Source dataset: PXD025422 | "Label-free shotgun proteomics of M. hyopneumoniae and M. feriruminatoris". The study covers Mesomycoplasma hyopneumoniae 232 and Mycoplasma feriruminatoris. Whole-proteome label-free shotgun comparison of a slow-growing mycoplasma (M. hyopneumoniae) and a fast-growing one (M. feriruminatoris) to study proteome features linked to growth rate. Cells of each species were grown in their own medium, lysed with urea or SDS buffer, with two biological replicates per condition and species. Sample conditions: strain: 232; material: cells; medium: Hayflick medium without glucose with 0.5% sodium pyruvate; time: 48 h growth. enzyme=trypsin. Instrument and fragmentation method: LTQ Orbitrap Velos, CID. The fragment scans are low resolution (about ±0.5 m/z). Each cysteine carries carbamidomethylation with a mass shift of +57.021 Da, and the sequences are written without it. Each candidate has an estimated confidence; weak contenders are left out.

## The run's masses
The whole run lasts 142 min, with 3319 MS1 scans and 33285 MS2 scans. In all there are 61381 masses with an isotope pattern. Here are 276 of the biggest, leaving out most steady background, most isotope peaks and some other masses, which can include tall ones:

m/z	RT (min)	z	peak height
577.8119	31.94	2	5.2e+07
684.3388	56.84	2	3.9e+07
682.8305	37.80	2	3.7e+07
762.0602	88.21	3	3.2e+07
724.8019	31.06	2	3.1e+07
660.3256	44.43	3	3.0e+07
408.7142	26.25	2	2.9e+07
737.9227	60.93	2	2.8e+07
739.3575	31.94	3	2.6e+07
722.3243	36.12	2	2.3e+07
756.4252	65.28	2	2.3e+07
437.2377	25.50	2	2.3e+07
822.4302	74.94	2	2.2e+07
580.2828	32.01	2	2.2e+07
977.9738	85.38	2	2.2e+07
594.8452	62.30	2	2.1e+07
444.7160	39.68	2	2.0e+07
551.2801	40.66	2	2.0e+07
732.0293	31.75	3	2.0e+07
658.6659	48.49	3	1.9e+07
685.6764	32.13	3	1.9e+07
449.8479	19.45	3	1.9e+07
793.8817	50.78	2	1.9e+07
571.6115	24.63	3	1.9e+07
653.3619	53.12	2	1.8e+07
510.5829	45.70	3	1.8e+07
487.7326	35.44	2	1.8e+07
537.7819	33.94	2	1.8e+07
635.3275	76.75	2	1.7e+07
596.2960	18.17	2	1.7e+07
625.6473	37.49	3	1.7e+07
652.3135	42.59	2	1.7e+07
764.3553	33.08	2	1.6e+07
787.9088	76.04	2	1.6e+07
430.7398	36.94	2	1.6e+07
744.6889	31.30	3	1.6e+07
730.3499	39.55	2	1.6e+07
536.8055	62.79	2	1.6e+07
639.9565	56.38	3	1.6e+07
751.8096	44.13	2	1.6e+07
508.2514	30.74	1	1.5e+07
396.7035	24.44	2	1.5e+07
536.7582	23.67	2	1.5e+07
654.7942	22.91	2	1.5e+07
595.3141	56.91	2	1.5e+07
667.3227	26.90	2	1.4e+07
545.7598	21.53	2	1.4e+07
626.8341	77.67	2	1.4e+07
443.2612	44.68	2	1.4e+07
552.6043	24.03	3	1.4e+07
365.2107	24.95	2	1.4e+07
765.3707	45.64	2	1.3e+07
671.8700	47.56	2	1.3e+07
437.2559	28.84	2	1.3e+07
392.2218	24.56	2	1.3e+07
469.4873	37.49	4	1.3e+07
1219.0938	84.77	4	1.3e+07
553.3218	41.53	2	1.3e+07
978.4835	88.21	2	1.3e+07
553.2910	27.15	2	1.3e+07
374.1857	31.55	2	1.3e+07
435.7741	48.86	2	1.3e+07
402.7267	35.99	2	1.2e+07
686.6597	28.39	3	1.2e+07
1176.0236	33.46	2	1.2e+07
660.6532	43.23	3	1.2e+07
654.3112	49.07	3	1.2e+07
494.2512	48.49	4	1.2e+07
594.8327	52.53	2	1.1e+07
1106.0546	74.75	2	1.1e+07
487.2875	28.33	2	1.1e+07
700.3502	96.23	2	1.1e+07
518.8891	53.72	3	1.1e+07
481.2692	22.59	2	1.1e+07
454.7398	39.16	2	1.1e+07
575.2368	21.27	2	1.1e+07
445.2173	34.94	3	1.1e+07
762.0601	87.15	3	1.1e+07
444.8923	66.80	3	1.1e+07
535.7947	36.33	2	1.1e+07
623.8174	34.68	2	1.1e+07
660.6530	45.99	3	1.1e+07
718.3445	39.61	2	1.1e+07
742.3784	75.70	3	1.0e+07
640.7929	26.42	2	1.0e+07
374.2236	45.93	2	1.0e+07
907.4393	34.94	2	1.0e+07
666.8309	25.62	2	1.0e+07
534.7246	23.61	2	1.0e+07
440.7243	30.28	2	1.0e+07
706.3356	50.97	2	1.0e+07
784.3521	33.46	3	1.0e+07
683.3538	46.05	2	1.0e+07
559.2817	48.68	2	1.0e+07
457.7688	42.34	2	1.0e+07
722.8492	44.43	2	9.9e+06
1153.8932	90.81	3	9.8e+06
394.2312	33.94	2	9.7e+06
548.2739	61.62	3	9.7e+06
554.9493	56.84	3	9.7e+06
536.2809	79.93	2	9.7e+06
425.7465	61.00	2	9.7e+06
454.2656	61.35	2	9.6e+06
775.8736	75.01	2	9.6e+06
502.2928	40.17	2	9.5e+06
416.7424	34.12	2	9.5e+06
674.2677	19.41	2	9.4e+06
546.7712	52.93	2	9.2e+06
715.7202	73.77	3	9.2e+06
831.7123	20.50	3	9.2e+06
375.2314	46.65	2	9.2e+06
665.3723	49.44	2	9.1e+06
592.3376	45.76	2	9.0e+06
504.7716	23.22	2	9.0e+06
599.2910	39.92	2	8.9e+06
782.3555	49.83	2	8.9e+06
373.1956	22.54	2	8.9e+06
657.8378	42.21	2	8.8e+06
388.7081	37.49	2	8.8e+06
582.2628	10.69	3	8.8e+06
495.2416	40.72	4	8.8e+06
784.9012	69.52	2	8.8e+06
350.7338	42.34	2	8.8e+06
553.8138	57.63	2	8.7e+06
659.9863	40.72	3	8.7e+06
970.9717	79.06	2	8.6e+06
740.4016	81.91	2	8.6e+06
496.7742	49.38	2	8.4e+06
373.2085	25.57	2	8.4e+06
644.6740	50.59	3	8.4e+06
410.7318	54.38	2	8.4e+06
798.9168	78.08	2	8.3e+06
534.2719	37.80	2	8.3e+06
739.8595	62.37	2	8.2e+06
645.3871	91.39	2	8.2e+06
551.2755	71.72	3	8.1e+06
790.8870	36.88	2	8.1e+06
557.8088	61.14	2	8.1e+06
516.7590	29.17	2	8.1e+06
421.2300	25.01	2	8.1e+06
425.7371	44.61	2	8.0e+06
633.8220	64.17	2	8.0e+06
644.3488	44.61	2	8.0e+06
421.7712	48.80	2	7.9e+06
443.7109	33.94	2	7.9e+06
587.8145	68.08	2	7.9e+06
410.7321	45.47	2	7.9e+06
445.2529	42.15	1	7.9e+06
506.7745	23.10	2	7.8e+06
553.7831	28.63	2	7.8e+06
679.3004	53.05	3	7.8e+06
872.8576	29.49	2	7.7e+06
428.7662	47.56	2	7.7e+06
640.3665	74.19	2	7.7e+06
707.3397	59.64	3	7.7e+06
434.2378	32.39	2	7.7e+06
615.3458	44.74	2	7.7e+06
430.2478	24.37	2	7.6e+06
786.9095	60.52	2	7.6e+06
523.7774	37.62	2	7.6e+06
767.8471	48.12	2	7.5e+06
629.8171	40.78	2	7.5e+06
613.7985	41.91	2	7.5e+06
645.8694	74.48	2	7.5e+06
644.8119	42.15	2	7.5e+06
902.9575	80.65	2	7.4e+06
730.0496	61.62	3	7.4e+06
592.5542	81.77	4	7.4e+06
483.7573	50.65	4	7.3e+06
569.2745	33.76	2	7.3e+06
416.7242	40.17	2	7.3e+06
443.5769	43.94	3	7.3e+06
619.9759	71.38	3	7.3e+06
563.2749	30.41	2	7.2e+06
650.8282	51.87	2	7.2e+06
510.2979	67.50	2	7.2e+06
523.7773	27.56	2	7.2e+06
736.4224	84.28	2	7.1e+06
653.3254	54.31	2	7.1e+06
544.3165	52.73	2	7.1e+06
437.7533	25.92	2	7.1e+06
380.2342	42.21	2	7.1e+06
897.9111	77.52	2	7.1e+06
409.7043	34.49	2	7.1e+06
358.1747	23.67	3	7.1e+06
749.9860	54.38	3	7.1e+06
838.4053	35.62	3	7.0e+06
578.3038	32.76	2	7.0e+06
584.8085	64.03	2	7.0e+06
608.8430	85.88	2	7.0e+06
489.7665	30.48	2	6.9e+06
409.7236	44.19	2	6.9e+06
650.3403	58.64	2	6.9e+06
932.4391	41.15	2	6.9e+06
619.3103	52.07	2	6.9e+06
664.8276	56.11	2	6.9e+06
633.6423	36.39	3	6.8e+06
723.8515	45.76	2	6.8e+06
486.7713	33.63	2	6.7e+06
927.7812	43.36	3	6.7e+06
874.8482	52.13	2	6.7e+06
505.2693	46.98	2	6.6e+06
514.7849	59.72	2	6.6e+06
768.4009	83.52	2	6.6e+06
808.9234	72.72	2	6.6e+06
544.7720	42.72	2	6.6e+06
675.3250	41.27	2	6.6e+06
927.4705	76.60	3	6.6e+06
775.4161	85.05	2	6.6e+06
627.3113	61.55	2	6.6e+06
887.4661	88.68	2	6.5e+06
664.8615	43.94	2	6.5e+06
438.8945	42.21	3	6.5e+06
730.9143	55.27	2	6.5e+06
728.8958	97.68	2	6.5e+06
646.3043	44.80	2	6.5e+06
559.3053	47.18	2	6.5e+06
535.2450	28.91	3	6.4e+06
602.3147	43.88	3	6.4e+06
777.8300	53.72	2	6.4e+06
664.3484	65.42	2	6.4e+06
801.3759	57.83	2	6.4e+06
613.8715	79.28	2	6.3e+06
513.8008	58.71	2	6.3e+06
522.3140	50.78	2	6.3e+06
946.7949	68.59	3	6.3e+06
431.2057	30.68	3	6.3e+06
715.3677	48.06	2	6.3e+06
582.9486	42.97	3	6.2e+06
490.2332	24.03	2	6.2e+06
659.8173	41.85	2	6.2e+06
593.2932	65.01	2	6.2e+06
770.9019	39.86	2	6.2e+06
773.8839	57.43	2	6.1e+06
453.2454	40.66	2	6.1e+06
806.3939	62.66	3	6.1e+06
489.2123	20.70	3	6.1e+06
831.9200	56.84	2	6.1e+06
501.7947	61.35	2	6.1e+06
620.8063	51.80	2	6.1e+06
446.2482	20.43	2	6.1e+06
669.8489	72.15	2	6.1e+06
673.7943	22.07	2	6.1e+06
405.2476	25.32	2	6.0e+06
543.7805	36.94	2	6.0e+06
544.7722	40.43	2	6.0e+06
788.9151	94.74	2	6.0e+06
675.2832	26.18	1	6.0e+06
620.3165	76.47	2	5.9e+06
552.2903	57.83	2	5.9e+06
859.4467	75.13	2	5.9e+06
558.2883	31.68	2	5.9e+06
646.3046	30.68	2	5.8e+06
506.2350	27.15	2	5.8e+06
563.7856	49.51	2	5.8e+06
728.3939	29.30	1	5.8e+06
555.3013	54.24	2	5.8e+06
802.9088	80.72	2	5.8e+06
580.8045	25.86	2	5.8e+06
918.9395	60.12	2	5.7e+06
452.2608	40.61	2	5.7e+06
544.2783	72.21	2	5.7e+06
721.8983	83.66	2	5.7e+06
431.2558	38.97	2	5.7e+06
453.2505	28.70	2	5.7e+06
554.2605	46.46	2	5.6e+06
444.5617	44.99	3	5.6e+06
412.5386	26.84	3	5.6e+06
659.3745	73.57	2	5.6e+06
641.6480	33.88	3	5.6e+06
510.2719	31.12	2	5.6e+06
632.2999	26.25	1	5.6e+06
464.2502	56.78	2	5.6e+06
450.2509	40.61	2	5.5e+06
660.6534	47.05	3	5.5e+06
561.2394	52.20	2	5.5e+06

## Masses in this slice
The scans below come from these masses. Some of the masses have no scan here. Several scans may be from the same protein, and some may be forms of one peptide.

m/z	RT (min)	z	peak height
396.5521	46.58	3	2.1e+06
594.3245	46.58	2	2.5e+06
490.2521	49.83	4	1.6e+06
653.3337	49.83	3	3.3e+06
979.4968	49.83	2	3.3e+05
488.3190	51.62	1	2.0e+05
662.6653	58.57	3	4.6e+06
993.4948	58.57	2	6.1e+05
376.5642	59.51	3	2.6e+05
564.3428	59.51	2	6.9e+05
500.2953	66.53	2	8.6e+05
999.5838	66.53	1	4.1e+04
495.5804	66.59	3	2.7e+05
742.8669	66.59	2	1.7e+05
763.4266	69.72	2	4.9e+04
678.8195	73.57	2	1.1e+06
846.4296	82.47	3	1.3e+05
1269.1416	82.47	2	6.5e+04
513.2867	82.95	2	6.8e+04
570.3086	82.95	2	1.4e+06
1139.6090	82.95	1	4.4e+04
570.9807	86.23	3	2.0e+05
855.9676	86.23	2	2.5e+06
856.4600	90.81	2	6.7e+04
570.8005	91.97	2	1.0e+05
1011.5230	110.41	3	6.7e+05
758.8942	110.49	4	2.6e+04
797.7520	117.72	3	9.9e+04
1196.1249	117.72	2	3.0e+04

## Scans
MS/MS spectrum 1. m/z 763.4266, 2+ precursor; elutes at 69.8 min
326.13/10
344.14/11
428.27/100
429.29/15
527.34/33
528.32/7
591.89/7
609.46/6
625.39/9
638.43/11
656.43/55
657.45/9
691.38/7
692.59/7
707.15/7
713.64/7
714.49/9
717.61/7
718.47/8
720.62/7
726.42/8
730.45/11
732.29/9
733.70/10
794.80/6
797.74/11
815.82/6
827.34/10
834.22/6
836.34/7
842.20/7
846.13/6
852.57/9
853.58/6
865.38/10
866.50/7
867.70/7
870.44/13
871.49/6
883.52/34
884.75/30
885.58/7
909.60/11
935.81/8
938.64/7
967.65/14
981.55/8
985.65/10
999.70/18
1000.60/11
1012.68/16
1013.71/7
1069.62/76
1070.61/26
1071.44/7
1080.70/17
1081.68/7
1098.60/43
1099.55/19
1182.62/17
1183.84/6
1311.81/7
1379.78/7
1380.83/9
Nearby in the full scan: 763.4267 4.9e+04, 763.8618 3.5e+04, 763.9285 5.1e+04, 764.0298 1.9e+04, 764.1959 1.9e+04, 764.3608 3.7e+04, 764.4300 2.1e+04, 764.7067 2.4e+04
Annotated peaks:
  428.27 y4
  527.34 y5
  656.43 y6
  883.52 y8
  1012.68 y9
  1069.62 y10
  1182.62 y11
  591.89 y11++
  1311.81 y12
  344.14 b3
  870.44 b8
  1098.60 b10
  1379.78 b13
  638.43 y6-H2O
  326.13 b3-H2O
  625.39 b6-H2O
  981.55 b9-H2O
  528.32 y5 M+1
  657.45 y6 M+1
  871.49 b8 M+1
  1013.71 y9 M+1
  1070.61 y10 M+1
  1099.55 b10 M+1
Suggested sequence: LTEIGEQVEVPLAK
Match probability: 0.99
Runners-up: -
From: Trigger factor (tig, Q601G9, Mesomycoplasma hyopneumoniae)

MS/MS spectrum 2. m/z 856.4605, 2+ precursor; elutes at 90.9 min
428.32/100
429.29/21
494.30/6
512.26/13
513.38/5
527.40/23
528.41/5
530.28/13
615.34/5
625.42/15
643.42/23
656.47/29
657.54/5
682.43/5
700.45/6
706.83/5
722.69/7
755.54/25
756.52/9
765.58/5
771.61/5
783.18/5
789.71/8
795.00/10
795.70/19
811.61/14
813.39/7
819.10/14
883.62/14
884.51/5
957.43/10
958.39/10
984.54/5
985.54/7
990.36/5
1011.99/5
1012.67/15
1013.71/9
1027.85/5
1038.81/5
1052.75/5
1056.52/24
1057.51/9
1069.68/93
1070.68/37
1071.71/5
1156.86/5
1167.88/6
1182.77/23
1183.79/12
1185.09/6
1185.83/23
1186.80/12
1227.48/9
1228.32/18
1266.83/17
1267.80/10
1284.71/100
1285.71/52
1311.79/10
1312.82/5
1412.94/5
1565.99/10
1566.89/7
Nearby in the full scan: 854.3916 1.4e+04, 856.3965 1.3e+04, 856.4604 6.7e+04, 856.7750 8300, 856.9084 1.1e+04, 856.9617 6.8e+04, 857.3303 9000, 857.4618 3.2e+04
Relative to scan 1, this peptide measures about 186.07 Da heavier. Recurring here: scan 1's y4, y5, y6, y8, y9, y10, y11 and y12. Shifted by that mass: that scan's b3 to 530.28 (b5 here), b8 to 1056.52 (b10 here), b10 to 1284.71 (b12 here), b13 to 1565.99 (b15 here).
Annotated peaks:
  428.32 y4
  527.40 y5
  656.47 y6
  755.54 y7
  883.62 y8
  1012.67 y9
  1069.68 y10
  1182.77 y11
  1311.79 y12
  1412.94 y13
  530.28 b5
  643.42 b6
  700.45 b7
  957.43 b9
  1056.52 b10
  1284.71 b12
  1565.99 b15
  1052.75 y10-NH3
  512.26 b5-H2O
  625.42 b6-H2O
  682.43 b7-H2O
  615.34 a6
  429.29 y4 M+1
  528.41 y5 M+1
  657.54 y6 M+1
  756.52 y7 M+1
  884.51 y8 M+1
  1013.71 y9 M+1
  1057.51 b10 M+1
  1070.68 y10 M+1
  1183.79 y11 M+1
  1285.71 b12 M+1
  1312.82 y12 M+1
  1566.89 b15 M+1
Suggested sequence: N(+0.98)ALTEIGEQVEVPLAK
Match probability: 0.98
Runners-up: -
From: Trigger factor (tig, Q601G9, Mesomycoplasma hyopneumoniae)

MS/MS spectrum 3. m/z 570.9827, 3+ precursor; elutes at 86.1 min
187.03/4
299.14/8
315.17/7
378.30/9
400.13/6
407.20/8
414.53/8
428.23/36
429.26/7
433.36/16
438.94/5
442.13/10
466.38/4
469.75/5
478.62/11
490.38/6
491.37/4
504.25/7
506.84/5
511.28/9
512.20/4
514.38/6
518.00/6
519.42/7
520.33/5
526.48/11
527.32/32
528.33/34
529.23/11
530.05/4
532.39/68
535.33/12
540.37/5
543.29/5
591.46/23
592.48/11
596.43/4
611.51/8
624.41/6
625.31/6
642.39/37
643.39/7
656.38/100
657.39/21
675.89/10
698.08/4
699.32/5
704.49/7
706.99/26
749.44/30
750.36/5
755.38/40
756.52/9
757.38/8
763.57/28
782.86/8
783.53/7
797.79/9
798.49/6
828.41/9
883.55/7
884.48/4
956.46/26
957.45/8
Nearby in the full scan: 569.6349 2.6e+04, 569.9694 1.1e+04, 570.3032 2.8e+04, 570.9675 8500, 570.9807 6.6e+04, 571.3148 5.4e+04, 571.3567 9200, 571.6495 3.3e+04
Compared with scan 2, this peptide measures about 0.98 Da lighter. Shared peaks include that scan's y4, y5, y6, y7 and y8.
Annotated peaks:
  428.23 y4
  527.32 y5
  656.38 y6
  755.38 y7
  378.30 y7++
  883.55 y8
  442.13 y8++
  506.84 y9++
  535.33 y10++
  706.99 y13++
  763.57 y14++
  299.14 b3
  400.13 b4
  699.32 b7
  828.41 b8
  956.46 b9
  478.62 b9++
  528.33 b10++
  782.86 b15++
  433.36 y8-H2O++
  526.48 y10-H2O++
  511.28 b5-H2O
  624.41 b6-H2O
  625.31 b6-NH3
  469.75 b9-H2O++
  642.39 b12++ or b6
  429.26 y4 M+1
  657.39 y6 M+1
  756.52 y7 M+1
  884.48 y8 M+1
  957.45 b9 M+1
Suggested sequence: NALTEIGEQVEVPLAK
Match probability: 0.99
Runners-up: -
From: Trigger factor (tig, Q601G9, Mesomycoplasma hyopneumoniae)

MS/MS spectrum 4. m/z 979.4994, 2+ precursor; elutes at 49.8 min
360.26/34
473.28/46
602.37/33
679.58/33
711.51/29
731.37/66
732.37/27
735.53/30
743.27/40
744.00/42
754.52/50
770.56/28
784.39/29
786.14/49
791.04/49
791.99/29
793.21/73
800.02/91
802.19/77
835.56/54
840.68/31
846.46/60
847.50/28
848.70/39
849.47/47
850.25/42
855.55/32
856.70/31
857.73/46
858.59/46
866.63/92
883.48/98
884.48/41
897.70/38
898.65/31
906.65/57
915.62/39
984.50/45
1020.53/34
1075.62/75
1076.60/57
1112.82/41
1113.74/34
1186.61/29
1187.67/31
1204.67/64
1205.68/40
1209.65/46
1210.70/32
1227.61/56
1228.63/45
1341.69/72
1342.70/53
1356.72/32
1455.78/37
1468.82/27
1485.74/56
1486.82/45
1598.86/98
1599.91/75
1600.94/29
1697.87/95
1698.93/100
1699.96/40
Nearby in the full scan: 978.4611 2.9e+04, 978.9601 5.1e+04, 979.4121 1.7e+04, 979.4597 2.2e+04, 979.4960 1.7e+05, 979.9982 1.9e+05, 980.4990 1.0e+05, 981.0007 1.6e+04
Annotated peaks:
  360.26 y3
  473.28 y4
  602.37 y5
  731.37 y6
  846.46 y7
  1075.62 y9
  1204.67 y10
  1341.69 y11
  1455.78 y12
  802.19 y13++
  866.63 y14++
  754.52 b6
  883.48 b7
  984.50 b8
  1227.61 b10
  1356.72 b11
  1485.74 b12
  1598.86 b13
  1697.87 b14
  906.65 b15++
  1186.61 y10-H2O
  1209.65 b10-H2O
  1468.82 b12-NH3
  732.37 y6 M+1
  847.50 y7 M+1
  884.48 b7 M+1
  1076.60 y9 M+1
  1205.68 y10 M+1
  1210.70 b10-H2O M+1
  1228.63 b10 M+1
  1342.70 y11 M+1
  1486.82 b12 M+1
  1599.91 b13 M+1
  1698.93 b14 M+1
Suggested sequence: LIEFNHETKDEEIVNK
Match probability: 0.99
Runners-up: -
From: Trigger factor (tig, Q601G9, Mesomycoplasma hyopneumoniae)

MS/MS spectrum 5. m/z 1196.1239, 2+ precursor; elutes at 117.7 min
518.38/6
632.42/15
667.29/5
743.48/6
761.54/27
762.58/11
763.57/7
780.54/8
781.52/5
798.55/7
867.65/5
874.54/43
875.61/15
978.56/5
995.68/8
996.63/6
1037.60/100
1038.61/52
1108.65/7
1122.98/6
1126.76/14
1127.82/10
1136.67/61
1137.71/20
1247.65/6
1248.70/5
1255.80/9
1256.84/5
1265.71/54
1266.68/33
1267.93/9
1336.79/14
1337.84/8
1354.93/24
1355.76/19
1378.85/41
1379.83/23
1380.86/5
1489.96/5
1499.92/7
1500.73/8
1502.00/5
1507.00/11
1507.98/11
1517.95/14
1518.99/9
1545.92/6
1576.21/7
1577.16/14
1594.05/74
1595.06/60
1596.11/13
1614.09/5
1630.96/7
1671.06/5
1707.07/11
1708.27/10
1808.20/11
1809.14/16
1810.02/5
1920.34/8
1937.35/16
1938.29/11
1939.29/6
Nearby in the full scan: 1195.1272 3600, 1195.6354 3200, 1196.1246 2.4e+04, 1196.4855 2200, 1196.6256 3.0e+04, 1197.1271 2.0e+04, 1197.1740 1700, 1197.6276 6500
Annotated peaks:
  518.38 y4
  632.42 y5
  761.54 y6
  874.54 y7
  1037.60 y8
  1136.67 y9
  1265.71 y10
  1378.85 y11
  1507.00 y12
  1594.05 y13
  1707.07 y14
  1808.20 y15
  1937.35 y16
  798.55 b7
  1126.76 b10
  1255.80 b11
  1354.93 b12
  1517.95 b13
  1630.96 b14
  743.48 y6-H2O
  1247.65 y10-H2O
  667.29 b6-H2O
  780.54 b7-H2O
  867.65 b8-H2O
  995.68 b9-H2O
  1108.65 b10-H2O
  1336.79 b12-H2O
  1499.92 b13-H2O
  1614.09 b14-NH3
  762.58 y6 M+1
  875.61 y7 M+1
  1038.61 y8 M+1
  1127.82 b10 M+1
  1137.71 y9 M+1
  1256.84 b11 M+1
  1266.68 y10 M+1
  1355.76 b12 M+1
  1379.83 y11 M+1
  1507.98 y12 M+1
  1518.99 b13 M+1
  1595.06 y13 M+1
  1708.27 y14 M+1
  1809.14 y15 M+1
  1938.29 y16 M+1
Suggested sequence: IQNVETISQLEVYLENLTER
Match probability: 0.99
Runners-up: -
From: Trigger factor (tig, Q601G9, Mesomycoplasma hyopneumoniae)

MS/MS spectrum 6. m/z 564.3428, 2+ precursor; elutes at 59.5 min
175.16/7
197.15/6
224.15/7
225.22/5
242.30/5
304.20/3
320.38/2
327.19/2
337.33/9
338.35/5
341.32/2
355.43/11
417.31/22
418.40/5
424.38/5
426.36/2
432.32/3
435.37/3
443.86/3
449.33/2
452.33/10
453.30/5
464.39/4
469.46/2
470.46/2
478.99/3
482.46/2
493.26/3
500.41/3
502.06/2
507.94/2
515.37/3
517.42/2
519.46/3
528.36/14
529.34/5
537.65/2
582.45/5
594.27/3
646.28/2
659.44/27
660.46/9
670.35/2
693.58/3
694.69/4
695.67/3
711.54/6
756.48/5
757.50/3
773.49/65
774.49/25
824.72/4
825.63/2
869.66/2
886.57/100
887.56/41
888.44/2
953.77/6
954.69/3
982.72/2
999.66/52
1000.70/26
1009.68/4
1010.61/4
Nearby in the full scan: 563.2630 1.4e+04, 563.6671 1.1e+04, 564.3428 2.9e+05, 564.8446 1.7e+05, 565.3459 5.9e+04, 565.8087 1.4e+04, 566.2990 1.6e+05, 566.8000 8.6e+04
Annotated peaks:
  175.16 y1
  304.20 y2
  417.31 y3
  659.44 y5
  773.49 y6
  886.57 y7
  443.86 y7++
  999.66 y8
  500.41 y8++
  242.30 b2
  355.43 b3
  469.46 b4
  582.45 b5
  711.54 b6
  824.72 b7
  953.77 b8
  528.36 y4-H2O
  756.48 y6-NH3
  982.72 y8-NH3
  224.15 b2-H2O
  337.33 b3-H2O
  452.33 b4-NH3
  693.58 b6-H2O
  418.40 y3 M+1
  660.46 y5 M+1
  757.50 y6-NH3 M+1
  774.49 y6 M+1
  825.63 b7 M+1
  887.56 y7 M+1
  954.69 b8 M+1
  1000.70 y8 M+1
Suggested sequence: KLINLEIER
Match probability: 0.99
Runners-up: -
From: Trigger factor (tig, Q601G9, Mesomycoplasma hyopneumoniae)

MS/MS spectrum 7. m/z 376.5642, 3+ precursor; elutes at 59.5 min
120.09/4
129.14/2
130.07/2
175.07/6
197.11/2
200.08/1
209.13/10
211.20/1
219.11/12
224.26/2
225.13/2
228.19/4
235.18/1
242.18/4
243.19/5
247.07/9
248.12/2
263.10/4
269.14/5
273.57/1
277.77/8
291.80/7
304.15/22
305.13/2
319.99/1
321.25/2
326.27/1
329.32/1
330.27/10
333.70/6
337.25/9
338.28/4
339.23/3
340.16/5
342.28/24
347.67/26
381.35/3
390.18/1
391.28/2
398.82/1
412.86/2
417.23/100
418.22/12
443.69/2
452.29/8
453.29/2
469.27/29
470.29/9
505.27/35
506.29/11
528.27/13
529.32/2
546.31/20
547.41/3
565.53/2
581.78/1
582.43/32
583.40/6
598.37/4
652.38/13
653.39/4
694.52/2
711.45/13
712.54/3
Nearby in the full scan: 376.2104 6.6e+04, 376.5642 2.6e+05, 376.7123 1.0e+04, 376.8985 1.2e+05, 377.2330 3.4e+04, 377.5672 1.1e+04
The same neutral mass as scan 6, at another charge and at about the same time. The peaks in common include scan 6's b2, b4, b5, b6, y1, y2, y3 and y7++.
Annotated peaks:
  175.07 y1
  304.15 y2
  417.23 y3
  209.13 y3++
  546.31 y4
  330.27 y5++
  443.69 y7++
  242.18 b2
  469.27 b4
  582.43 b5
  291.80 b5++
  711.45 b6
  412.86 b7++
  528.27 y4-H2O
  225.13 b2-NH3
  337.25 b3-H2O
  452.29 b4-NH3
  347.67 b6-NH3++ or b6-H2O++
  418.22 y3 M+1
  453.29 b4-NH3 M+1
  470.29 b4 M+1
  529.32 y4-H2O M+1
  547.41 y4 M+1
  583.40 b5 M+1
  712.54 b6 M+1
Suggested sequence: KLINLEIER
Match probability: 0.99
Runners-up: -
From: Trigger factor (tig, Q601G9, Mesomycoplasma hyopneumoniae)

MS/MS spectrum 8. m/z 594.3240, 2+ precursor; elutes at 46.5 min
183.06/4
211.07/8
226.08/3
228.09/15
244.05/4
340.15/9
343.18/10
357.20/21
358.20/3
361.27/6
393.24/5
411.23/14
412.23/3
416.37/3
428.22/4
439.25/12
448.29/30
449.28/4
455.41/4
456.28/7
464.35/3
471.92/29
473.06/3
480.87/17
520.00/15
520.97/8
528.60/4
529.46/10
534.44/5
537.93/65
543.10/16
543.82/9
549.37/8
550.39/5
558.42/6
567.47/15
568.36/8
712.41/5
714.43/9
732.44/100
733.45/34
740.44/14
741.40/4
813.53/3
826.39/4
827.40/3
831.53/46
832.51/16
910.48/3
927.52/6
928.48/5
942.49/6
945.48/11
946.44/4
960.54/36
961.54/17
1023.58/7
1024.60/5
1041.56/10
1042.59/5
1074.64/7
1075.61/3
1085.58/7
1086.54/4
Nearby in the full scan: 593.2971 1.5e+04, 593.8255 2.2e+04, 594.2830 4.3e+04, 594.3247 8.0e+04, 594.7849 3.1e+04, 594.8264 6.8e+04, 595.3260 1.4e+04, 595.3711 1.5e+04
Annotated peaks:
  361.27 y3
  448.29 y4
  732.44 y6
  831.53 y7
  416.37 y7++
  960.54 y8
  480.87 y8++
  1074.64 y9
  537.93 y9++
  228.09 b2
  357.20 b3
  456.28 b4
  740.44 b6
  827.40 b7
  928.48 b8
  1041.56 b9
  343.18 y3-H2O
  714.43 y6-H2O
  813.53 y7-H2O
  942.49 y8-H2O
  471.92 y8-H2O++
  211.07 b2-NH3
  340.15 b3-NH3
  439.25 b4-NH3
  910.48 b8-H2O
  1023.58 b9-H2O
  428.22 a4
  712.41 a6
  358.20 b3 M+1
  449.28 y4 M+1
  733.45 y6 M+1
  741.40 b6 M+1
  832.51 y7 M+1
  961.54 y8 M+1
  1042.59 b9 M+1
  1075.61 y9 M+1
Suggested sequence: LNEVFHSTLK
Match probability: 0.99
Runners-up: -
From: Trigger factor (tig, Q601G9, Mesomycoplasma hyopneumoniae)

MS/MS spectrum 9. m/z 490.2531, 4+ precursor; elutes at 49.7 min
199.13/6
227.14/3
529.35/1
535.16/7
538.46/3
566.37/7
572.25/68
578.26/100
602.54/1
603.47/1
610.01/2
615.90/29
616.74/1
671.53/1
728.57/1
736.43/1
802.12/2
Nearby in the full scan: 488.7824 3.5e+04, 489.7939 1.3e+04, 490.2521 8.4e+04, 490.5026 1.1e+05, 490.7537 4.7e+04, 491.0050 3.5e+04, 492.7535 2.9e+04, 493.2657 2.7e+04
Annotated peaks:
  538.46 y9++
  535.16 y13+++
  578.26 y14+++
  615.90 y15+++
  227.14 b2
  572.25 y14-H2O+++
  199.13 a2
Suggested sequence: LIEFNHETKDEEIVNK
Match probability: 0.99
Runners-up: -
From: Trigger factor (tig, Q601G9, Mesomycoplasma hyopneumoniae)

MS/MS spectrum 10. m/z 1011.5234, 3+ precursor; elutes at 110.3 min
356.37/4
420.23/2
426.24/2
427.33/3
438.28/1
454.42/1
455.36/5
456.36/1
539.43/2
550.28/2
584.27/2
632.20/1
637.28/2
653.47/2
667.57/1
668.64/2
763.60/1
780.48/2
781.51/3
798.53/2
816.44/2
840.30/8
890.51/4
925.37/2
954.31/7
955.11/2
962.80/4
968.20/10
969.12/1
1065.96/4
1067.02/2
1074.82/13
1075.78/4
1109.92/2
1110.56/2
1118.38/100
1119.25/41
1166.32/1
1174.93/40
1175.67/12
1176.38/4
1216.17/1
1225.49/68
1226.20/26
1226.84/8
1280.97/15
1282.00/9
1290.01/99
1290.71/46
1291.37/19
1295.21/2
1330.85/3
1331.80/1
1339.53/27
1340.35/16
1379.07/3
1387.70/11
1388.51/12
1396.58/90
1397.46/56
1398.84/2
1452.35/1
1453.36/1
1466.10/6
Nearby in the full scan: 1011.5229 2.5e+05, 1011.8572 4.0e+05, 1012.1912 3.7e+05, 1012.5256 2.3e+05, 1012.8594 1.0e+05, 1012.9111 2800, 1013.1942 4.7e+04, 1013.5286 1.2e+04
Annotated peaks:
  637.28 y10++
  840.30 y13++
  954.31 y15++
  1074.82 y17++
  1118.38 y18++
  1174.93 y19++
  1225.49 y20++
  1290.01 y21++
  1339.53 y22++
  1396.58 y23++
  356.37 b3
  455.36 b4
  780.48 b7-H2O
  781.51 b7-NH3
  427.33 a4
  968.20 y24-H2O+++ or y24-NH3+++
  1280.97 y21-H2O++ or y21-NH3++
  1387.70 y23-NH3++ or y23-H2O++
  456.36 b4 M+1
Suggested sequence: IQNVETISQLEVYLENLTERENIER
Match probability: 0.90
Runners-up: -
From: Trigger factor (tig, Q601G9, Mesomycoplasma hyopneumoniae)

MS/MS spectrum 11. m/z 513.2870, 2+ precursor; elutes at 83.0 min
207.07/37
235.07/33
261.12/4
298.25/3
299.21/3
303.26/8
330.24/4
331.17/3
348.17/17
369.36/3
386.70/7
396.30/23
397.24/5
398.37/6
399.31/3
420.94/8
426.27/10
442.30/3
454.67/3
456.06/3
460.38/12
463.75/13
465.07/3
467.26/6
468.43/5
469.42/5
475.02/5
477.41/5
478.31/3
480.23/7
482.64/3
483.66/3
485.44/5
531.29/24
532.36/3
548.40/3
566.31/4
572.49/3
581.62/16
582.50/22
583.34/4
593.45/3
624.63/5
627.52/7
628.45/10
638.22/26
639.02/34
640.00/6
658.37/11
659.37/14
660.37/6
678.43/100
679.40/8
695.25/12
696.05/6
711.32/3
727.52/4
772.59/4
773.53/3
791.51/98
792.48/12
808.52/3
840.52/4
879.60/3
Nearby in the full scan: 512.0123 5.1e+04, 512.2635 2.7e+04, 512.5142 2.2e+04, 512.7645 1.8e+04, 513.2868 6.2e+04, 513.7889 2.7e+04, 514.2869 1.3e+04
Annotated peaks:
  460.38 y4
  531.29 y5
  678.43 y6
  791.51 y7
  396.30 y7++
  235.07 b2
  348.17 b3
  566.31 b5
  695.25 b6
  808.52 b7
  442.30 y4-H2O
  330.24 b3-H2O
  548.40 b5-H2O
  207.07 a2
  532.36 y5 M+1
  679.40 y6 M+1
  696.05 b6 M+1
  792.48 y7 M+1
Suggested sequence: SFIFAEIAK
Match probability: 0.99
Runners-up: -
From: Trigger factor (tig, Q601G9, Mesomycoplasma hyopneumoniae)

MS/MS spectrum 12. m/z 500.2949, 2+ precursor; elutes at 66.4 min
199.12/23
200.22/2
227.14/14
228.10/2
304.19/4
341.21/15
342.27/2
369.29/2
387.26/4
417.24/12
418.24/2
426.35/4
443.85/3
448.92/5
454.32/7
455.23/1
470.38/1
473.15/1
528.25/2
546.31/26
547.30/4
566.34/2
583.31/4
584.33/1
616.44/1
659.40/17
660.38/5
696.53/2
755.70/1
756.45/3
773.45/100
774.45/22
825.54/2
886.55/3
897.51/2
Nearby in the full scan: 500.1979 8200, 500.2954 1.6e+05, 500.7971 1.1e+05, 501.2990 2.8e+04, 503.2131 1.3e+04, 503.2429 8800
Relative to scan 7, this peptide measures about 128.10 Da lighter. Recurring here: scan 7's y2, y3, y4 and y7++. Shifted by that mass: scan 7's b4 to 341.21 (b3 here), b5 to 454.32 (b4 here), b6 to 583.31 (b5 here).
Annotated peaks:
  304.19 y2
  417.24 y3
  546.31 y4
  659.40 y5
  773.45 y6
  387.26 y6++
  886.55 y7
  443.85 y7++
  227.14 b2
  341.21 b3
  454.32 b4
  583.31 b5
  696.53 b6
  825.54 b7
  528.25 y4-H2O
  756.45 y6-NH3
  566.34 b5-NH3
  199.12 a2
  426.35 a4
  418.24 y3 M+1
  455.23 b4 M+1
  547.30 y4 M+1
  584.33 b5 M+1
  660.38 y5 M+1
  774.45 y6 M+1
Suggested sequence: LINLEIER
Match probability: 0.99
Runners-up: -
From: Trigger factor (tig, Q601G9, Mesomycoplasma hyopneumoniae)

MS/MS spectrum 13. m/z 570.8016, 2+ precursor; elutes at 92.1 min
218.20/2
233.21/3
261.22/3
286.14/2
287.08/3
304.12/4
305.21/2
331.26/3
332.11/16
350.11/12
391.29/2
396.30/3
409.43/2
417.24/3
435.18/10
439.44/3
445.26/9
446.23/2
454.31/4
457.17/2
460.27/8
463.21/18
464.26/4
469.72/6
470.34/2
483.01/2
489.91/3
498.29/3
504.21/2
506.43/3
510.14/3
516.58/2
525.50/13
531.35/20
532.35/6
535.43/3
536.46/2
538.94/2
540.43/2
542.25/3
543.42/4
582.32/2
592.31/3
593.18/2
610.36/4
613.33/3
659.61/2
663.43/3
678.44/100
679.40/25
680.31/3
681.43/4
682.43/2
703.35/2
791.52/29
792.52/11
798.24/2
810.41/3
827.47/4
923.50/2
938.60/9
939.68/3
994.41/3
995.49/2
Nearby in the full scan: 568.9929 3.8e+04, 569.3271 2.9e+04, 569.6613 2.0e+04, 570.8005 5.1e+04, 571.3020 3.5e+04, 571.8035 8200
Compared with scan 11, this peptide measures about 115.03 Da heavier. Shared peaks include scan 11's y4, y5, y6, y7 and y7++. Moved by the same mass: scan 11's b2 to 350.11 (b3 here), b3 to 463.21 (b4 here), b5 to 681.43 (b6 here), b6 to 810.41 (b7 here), b7 to 923.50 (b8 here).
Annotated peaks:
  218.20 y2
  331.26 y3
  460.27 y4
  531.35 y5
  678.44 y6
  791.52 y7
  396.30 y7++
  938.60 y8
  350.11 b3
  463.21 b4
  610.36 b5
  681.43 b6
  810.41 b7
  923.50 b8
  332.11 b3-H2O
  445.26 b4-H2O
  592.31 b5-H2O
  663.43 b6-H2O
  435.18 a4
  582.32 a5
  464.26 b4 M+1
  532.35 y5 M+1
  679.40 y6 M+1
  682.43 b6 M+1
  792.52 y7 M+1
  939.68 y8 M+1
Suggested sequence: N(+0.98)SFIFAEIAK
Match probability: 0.99
Runners-up: -
From: Trigger factor (tig, Q601G9, Mesomycoplasma hyopneumoniae)

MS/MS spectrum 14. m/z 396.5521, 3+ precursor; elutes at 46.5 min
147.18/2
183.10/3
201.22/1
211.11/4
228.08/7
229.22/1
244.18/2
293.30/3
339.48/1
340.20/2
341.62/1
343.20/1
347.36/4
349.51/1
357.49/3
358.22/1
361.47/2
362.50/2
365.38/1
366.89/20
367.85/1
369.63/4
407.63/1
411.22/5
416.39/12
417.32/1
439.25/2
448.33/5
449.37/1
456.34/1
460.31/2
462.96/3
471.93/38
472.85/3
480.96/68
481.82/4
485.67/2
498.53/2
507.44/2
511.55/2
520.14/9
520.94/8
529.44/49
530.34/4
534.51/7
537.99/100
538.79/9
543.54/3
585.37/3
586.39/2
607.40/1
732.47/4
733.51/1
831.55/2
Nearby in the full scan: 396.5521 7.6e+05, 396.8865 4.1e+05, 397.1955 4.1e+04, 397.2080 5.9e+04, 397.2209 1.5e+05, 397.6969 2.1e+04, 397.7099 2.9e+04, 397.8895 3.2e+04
Same neutral mass as scan 8, at another charge and at about the same time. Shared peaks include that scan's b2, y4, y6, y7++, y8++ and y9++.
Annotated peaks:
  448.33 y4
  732.47 y6
  366.89 y6++
  416.39 y7++
  480.96 y8++
  537.99 y9++
  228.08 b2
  471.93 y8-H2O++
  211.11 b2-NH3
  449.37 y4 M+1
  733.51 y6 M+1
Suggested sequence: LNEVFHSTLK
Match probability: 0.99
Runners-up: -
From: Trigger factor (tig, Q601G9, Mesomycoplasma hyopneumoniae)

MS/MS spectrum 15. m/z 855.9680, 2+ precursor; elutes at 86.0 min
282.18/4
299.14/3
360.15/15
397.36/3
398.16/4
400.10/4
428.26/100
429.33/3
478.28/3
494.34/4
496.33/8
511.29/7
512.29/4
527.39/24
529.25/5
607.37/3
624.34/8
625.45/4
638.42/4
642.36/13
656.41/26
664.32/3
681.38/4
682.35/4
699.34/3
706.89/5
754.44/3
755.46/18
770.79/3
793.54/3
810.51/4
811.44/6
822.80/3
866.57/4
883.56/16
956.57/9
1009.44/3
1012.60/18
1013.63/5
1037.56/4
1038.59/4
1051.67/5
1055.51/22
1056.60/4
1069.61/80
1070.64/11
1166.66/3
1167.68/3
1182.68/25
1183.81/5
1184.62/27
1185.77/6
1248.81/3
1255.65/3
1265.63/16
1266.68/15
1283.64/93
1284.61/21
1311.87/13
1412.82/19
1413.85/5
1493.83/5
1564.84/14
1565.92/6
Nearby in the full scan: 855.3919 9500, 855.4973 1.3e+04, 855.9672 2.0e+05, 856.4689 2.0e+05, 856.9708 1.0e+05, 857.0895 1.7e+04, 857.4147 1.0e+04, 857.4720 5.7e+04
Same neutral mass as scan 3, in a different charge state and at about the same time. Recurring here: that scan's b7, b9, y4, y5, y6, y7, y8 and y13++.
Annotated peaks:
  428.26 y4
  527.39 y5
  656.41 y6
  755.46 y7
  883.56 y8
  1012.60 y9
  1069.61 y10
  1182.68 y11
  1311.87 y12
  1412.82 y13
  706.89 y13++
  299.14 b3
  400.10 b4
  529.25 b5
  642.36 b6
  699.34 b7
  956.57 b9
  1055.51 b10
  1184.62 b11
  1283.64 b12
  1493.83 b14
  1564.84 b15
  638.42 y6-H2O
  866.57 y8-NH3
  1051.67 y10-H2O
  282.18 b3-NH3
  511.29 b5-H2O
  624.34 b6-H2O
  681.38 b7-H2O
  810.51 b8-H2O
  811.44 b8-NH3
  1037.56 b10-H2O
  1166.66 b11-H2O
  1167.68 b11-NH3
  1265.63 b12-H2O
  1255.65 a12
  429.33 y4 M+1
  1013.63 y9 M+1
  1056.60 b10 M+1
  1070.64 y10 M+1
  1183.81 y11 M+1
  1185.77 b11 M+1
  1284.61 b12 M+1
  1413.85 y13 M+1
  1565.92 b15 M+1
Suggested sequence: NALTEIGEQVEVPLAK
Match probability: 0.99
Runners-up: -
From: Trigger factor (tig, Q601G9, Mesomycoplasma hyopneumoniae)

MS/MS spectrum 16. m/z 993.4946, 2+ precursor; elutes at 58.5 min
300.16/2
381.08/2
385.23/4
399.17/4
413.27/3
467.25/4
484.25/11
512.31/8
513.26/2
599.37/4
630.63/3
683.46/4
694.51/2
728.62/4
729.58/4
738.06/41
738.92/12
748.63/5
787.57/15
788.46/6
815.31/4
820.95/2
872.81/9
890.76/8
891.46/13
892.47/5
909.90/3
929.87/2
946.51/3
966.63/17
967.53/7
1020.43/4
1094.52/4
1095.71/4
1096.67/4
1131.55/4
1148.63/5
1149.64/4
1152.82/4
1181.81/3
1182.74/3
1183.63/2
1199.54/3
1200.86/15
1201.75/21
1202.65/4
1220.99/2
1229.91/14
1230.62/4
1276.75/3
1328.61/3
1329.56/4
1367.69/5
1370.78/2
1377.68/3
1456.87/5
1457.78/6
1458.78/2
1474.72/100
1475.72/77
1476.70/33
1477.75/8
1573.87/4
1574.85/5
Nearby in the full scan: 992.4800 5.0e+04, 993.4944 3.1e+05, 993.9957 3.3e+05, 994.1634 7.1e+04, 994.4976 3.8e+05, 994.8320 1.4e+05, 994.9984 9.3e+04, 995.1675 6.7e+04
Annotated peaks:
  599.37 y5
  891.46 y7
  1020.43 y8
  1148.63 y9
  1276.75 y10
  1377.68 y11
  1474.72 y12
  738.06 y12++
  1573.87 y13
  787.57 y13++
  872.81 y15++
  300.16 b3
  413.27 b4
  966.63 b9
  1095.71 b10
  1131.55 y9-NH3
  1370.78 b12-NH3
  385.23 a4
  484.25 a5
  1230.62 a11
  892.47 y7 M+1
  967.53 b9 M+1
  1149.64 y9 M+1
  1475.72 y12 M+1
Suggested sequence: LEGLVPTQQEYESHVEK
Match probability: 0.99
Runners-up: -
From: Trigger factor (tig, Q601G9, Mesomycoplasma hyopneumoniae)

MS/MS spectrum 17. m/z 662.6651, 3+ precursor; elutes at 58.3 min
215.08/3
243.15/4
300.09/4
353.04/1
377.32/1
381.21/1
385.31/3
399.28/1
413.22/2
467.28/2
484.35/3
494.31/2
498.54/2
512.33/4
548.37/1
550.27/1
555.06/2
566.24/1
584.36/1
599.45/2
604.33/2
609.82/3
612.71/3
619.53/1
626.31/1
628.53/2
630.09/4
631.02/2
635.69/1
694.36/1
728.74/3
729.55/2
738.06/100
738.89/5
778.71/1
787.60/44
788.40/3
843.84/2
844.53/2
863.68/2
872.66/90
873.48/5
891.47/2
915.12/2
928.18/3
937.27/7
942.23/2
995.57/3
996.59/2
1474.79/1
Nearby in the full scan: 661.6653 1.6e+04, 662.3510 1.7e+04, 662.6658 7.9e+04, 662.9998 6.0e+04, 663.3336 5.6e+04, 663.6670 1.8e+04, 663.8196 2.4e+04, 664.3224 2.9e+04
Same neutral mass as scan 16, in a different charge state and at about the same time. Shared peaks include scan 16's b4, y7, y13++ and y15++.
Annotated peaks:
  891.47 y7
  787.60 y13++
  872.66 y15++
  937.27 y16++
  243.15 b2
  413.22 b4
  928.18 y16-H2O++
  215.08 a2
  385.31 a4
  738.06 y12++ or b13++
Suggested sequence: LEGLVPTQQEYESHVEK
Match probability: 0.99
Runners-up: -
From: Trigger factor (tig, Q601G9, Mesomycoplasma hyopneumoniae)

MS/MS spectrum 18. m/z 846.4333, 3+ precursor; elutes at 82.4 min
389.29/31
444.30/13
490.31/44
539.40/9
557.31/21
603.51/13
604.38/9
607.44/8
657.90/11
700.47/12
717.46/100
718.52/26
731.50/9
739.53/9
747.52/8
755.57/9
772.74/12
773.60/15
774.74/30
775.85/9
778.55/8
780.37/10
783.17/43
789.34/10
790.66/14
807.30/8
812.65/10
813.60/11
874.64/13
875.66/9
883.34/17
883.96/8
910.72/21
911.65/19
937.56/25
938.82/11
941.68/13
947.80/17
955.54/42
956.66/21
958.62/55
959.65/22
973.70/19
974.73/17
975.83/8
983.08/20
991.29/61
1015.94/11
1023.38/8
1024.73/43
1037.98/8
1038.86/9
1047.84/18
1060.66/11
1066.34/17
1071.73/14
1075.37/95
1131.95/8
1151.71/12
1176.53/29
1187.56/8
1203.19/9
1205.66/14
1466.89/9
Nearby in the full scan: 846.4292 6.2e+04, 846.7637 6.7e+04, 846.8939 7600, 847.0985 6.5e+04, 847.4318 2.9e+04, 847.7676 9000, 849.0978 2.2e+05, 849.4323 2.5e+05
Annotated peaks:
  389.29 y3
  490.31 y4
  717.46 y6
  958.62 y8
  1071.73 y9
  657.90 y11++
  739.53 y12++
  783.17 y13++
  883.34 y15++
  947.80 y16++
  991.29 y17++
  1047.84 y18++
  444.30 b4
  557.31 b5
  1060.66 b10
  790.66 b14++
  1024.73 b18++
  1075.37 b19++
  700.47 y6-NH3
  539.40 b5-H2O
  955.54 b9-H2O
  1205.66 b11-H2O
  1066.34 b19-H2O++
  603.51 y5 or b11-H2O++
  718.52 y6 M+1
  956.66 b9-H2O M+1
  959.65 y8 M+1
Suggested sequence: SVQEISETVSYNEIQINITNQK
Match probability: 0.99
Runners-up: -
From: Trigger factor (tig, Q601G9, Mesomycoplasma hyopneumoniae)

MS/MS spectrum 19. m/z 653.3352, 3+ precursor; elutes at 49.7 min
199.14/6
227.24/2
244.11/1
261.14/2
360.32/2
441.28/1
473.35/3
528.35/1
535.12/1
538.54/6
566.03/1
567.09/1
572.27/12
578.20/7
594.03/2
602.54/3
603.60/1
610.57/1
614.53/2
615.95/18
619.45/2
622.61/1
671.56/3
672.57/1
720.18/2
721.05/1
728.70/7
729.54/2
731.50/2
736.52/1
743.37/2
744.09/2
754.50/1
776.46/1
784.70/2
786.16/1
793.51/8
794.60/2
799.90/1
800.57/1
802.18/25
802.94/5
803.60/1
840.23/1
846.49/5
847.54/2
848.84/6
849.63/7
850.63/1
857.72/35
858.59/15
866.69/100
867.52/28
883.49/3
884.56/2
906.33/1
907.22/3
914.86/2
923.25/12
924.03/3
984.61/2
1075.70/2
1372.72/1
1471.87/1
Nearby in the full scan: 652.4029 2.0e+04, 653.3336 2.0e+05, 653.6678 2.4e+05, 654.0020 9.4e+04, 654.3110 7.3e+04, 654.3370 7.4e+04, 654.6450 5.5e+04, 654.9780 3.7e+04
Same neutral mass as scan 9, at another charge and at about the same time. Recurring here: scan 9's b2, y9++, y14+++ and y15+++.
Annotated peaks:
  473.35 y4
  602.54 y5
  731.50 y6
  846.49 y7
  538.54 y9++
  671.56 y11++
  728.70 y12++
  802.18 y13++
  866.69 y14++
  578.20 y14+++
  923.25 y15++
  615.95 y15+++
  227.24 b2
  883.49 b7
  614.53 b10++
  743.37 b12++
  849.63 b14++
  857.72 y14-H2O++
  572.27 y14-H2O+++
  199.14 a2
  603.60 y5 M+1
  847.54 y7 M+1
  884.56 b7 M+1
Suggested sequence: LIEFNHETKDEEIVNK
Match probability: 0.99
Runners-up: -
From: Trigger factor (tig, Q601G9, Mesomycoplasma hyopneumoniae)

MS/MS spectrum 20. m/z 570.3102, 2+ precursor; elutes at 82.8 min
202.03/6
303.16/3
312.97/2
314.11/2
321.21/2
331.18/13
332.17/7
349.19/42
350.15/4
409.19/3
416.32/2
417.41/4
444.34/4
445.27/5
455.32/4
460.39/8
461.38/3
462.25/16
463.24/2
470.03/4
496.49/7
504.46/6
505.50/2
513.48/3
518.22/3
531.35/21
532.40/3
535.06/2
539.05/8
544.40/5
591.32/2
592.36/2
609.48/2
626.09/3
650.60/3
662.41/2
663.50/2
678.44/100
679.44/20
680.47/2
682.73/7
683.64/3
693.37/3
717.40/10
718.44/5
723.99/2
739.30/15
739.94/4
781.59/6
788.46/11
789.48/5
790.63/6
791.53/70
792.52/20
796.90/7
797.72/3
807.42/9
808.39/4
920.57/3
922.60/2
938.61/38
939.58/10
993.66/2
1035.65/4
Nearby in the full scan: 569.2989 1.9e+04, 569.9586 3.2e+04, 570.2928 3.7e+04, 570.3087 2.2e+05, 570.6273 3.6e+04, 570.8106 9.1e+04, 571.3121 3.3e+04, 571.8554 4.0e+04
Against scan 13, the neutral mass is about 0.98 Da lighter. Recurring here: scan 13's y4, y5, y6, y7 and y8.
Annotated peaks:
  460.39 y4
  531.35 y5
  678.44 y6
  791.53 y7
  938.61 y8
  202.03 b2
  349.19 b3
  462.25 b4
  609.48 b5
  922.60 b8
  993.66 b9
  920.57 y8-H2O
  444.34 b4-H2O
  445.27 b4-NH3
  591.32 b5-H2O
  662.41 b6-H2O
  321.21 a3
  331.18 b3-H2O or y3
  350.15 b3 M+1
  461.38 y4 M+1
  463.24 b4 M+1
  532.40 y5 M+1
  679.44 y6 M+1
  792.52 y7 M+1
  939.58 y8 M+1
Suggested sequence: NSFIFAEIAK
Match probability: 0.99
Runners-up: -
From: Trigger factor (tig, Q601G9, Mesomycoplasma hyopneumoniae)

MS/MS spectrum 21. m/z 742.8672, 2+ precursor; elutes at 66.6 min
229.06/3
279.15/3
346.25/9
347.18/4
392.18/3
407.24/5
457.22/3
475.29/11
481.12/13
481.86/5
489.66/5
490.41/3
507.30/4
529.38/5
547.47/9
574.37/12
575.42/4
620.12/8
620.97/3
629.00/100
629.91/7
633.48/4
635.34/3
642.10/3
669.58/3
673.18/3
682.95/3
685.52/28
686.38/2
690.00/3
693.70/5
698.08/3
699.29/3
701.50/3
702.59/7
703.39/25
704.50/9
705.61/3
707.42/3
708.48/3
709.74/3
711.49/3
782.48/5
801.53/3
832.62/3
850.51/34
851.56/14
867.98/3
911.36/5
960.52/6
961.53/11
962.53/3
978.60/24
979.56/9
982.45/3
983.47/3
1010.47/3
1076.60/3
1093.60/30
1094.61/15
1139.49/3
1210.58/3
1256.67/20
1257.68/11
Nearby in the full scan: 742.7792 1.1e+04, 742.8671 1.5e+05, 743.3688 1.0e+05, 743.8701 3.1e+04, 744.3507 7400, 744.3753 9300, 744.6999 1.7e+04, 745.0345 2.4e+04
Annotated peaks:
  346.25 y3
  475.29 y4
  574.37 y5
  703.39 y6
  850.51 y7
  978.60 y8
  1093.60 y9
  547.47 y9++
  1256.67 y10
  629.00 y10++
  685.52 y11++
  229.06 b2
  392.18 b3
  507.30 b4
  635.34 b5
  782.48 b6
  911.36 b7
  1010.47 b8
  1139.49 b9
  1210.58 b10
  457.22 y4-H2O
  960.52 y8-H2O
  961.53 y8-NH3
  1076.60 y9-NH3
  982.45 a8
  575.42 y5 M+1
  704.50 y6 M+1
  851.56 y7 M+1
  962.53 y8-NH3 M+1
  979.56 y8 M+1
  1094.61 y9 M+1
  1257.68 y10 M+1
Suggested sequence: DIYDQFEVEAKK
Match probability: 0.99
Runners-up: -
From: Trigger factor (tig, Q601G9, Mesomycoplasma hyopneumoniae)

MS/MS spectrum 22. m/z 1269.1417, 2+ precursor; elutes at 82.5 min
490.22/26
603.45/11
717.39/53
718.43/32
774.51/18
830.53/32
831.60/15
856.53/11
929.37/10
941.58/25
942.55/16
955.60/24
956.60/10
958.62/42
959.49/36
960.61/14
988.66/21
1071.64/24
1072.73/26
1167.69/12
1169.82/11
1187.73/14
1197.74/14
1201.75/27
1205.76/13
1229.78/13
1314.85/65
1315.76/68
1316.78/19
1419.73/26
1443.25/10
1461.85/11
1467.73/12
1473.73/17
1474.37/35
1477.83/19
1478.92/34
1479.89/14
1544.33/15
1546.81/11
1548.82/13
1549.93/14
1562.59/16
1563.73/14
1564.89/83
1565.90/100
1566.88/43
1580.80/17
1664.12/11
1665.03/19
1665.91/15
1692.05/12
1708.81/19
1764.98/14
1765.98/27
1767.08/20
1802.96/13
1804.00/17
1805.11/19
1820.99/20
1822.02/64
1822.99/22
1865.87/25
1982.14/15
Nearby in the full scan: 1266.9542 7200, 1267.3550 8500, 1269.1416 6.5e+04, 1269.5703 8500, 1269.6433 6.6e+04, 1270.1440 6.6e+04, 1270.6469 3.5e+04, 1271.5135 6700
The same neutral mass as scan 18, at another charge and at about the same time. Shared peaks include that scan's y4, y6, y8 and y9.
Annotated peaks:
  490.22 y4
  603.45 y5
  717.39 y6
  830.53 y7
  958.62 y8
  1071.64 y9
  1314.85 y11
  1477.83 y12
  1564.89 y13
  1764.98 y15
  1820.99 b16
  941.58 y8-NH3
  1546.81 y13-H2O
  856.53 b8-H2O
  955.60 b9-H2O
  1802.96 b16-H2O
  1804.00 b16-NH3
  718.43 y6 M+1
  831.60 y7 M+1
  942.55 y8-NH3 M+1
  1565.90 y13 M+1
  1805.11 b16-NH3 M+1
Suggested sequence: SVQEISETVSYNEIQINITNQK
Match probability: 0.99
Runners-up: -
From: Trigger factor (tig, Q601G9, Mesomycoplasma hyopneumoniae)

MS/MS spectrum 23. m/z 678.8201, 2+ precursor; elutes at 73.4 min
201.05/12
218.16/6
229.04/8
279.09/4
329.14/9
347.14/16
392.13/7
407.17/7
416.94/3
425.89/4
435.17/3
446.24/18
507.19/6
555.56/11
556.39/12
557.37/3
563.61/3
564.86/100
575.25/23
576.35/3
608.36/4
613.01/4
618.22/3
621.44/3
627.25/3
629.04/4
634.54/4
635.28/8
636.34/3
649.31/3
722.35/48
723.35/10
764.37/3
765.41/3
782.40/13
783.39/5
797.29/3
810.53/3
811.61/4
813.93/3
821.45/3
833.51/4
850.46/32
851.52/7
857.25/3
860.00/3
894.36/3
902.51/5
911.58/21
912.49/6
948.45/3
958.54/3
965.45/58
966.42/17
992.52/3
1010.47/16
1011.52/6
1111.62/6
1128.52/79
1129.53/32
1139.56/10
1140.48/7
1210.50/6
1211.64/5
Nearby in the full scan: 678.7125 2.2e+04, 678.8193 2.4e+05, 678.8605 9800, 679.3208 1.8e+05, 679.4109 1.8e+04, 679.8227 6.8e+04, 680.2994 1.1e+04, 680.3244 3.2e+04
Against scan 21, the neutral mass is about 128.09 Da lighter. Shared peaks include that scan's b2, b3, b4, b5, b6, b8, b9 and b10. Shifted by that mass: that scan's y3 to 218.16 (y2 here), y4 to 347.14 (y3 here), y5 to 446.24 (y4 here), y6 to 575.25 (y5 here), y7 to 722.35 (y6 here).
Annotated peaks:
  218.16 y2
  347.14 y3
  446.24 y4
  575.25 y5
  722.35 y6
  850.46 y7
  425.89 y7++
  965.45 y8
  1128.52 y9
  564.86 y9++
  621.44 y10++
  229.04 b2
  392.13 b3
  507.19 b4
  635.28 b5
  782.40 b6
  1010.47 b8
  1139.56 b9
  1210.50 b10
  329.14 y3-H2O
  948.45 y8-NH3
  618.22 b5-NH3
  764.37 b6-H2O
  894.36 b7-NH3
  992.52 b8-H2O
  201.05 a2 or y2-NH3
  576.35 y5 M+1
  636.34 b5 M+1
  723.35 y6 M+1
  783.39 b6 M+1
  851.52 y7 M+1
  966.42 y8 M+1
  1011.52 b8 M+1
  1129.53 y9 M+1
  1140.48 b9 M+1
  1211.64 b10 M+1
Suggested sequence: DIYDQFEVEAK
Match probability: 0.99
Runners-up: -
From: Trigger factor (tig, Q601G9, Mesomycoplasma hyopneumoniae)

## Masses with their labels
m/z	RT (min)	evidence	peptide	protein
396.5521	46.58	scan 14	LNEVFHSTLK	tig
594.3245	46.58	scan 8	LNEVFHSTLK	tig
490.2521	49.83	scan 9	LIEFNHETKDEEIVNK	tig
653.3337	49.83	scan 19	LIEFNHETKDEEIVNK	tig
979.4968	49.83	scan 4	LIEFNHETKDEEIVNK	tig
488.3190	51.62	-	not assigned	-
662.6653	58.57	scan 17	LEGLVPTQQEYESHVEK	tig
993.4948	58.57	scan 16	LEGLVPTQQEYESHVEK	tig
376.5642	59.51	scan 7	KLINLEIER	tig
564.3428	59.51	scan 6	KLINLEIER	tig
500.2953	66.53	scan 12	LINLEIER	tig
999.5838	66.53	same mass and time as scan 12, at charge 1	LINLEIER	tig
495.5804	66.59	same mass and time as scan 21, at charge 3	DIYDQFEVEAKK	tig
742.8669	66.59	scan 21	DIYDQFEVEAKK	tig
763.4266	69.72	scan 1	LTEIGEQVEVPLAK	tig
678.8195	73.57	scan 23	DIYDQFEVEAK	tig
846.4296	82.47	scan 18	SVQEISETVSYNEIQINITNQK	tig
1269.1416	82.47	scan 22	SVQEISETVSYNEIQINITNQK	tig
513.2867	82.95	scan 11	SFIFAEIAK	tig
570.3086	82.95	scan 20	NSFIFAEIAK	tig
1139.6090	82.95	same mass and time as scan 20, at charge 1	NSFIFAEIAK	tig
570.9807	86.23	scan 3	NALTEIGEQVEVPLAK	tig
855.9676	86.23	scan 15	NALTEIGEQVEVPLAK	tig
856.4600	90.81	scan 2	N(+0.98)ALTEIGEQVEVPLAK	tig
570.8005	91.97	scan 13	N(+0.98)SFIFAEIAK	tig
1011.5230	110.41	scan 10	IQNVETISQLEVYLENLTERENIER	tig
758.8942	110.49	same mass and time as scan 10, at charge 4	IQNVETISQLEVYLENLTERENIER	tig
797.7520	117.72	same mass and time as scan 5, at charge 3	IQNVETISQLEVYLENLTER	tig
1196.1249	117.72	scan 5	IQNVETISQLEVYLENLTER	tig

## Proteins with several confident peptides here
- Scans 1, 2, 3, 4, 5, 6, 7, 8, 9, 10, 11, 12, 13, 14, 15, 16, 17, 18, 19, 20, 21, 22 and 23: 14 peptides of Trigger factor (tig, Q601G9, Mesomycoplasma hyopneumoniae). These scans cover residues 260-284, 292-326, 345-356, 360-386, 394-415 and 420-435 of its 465 residues.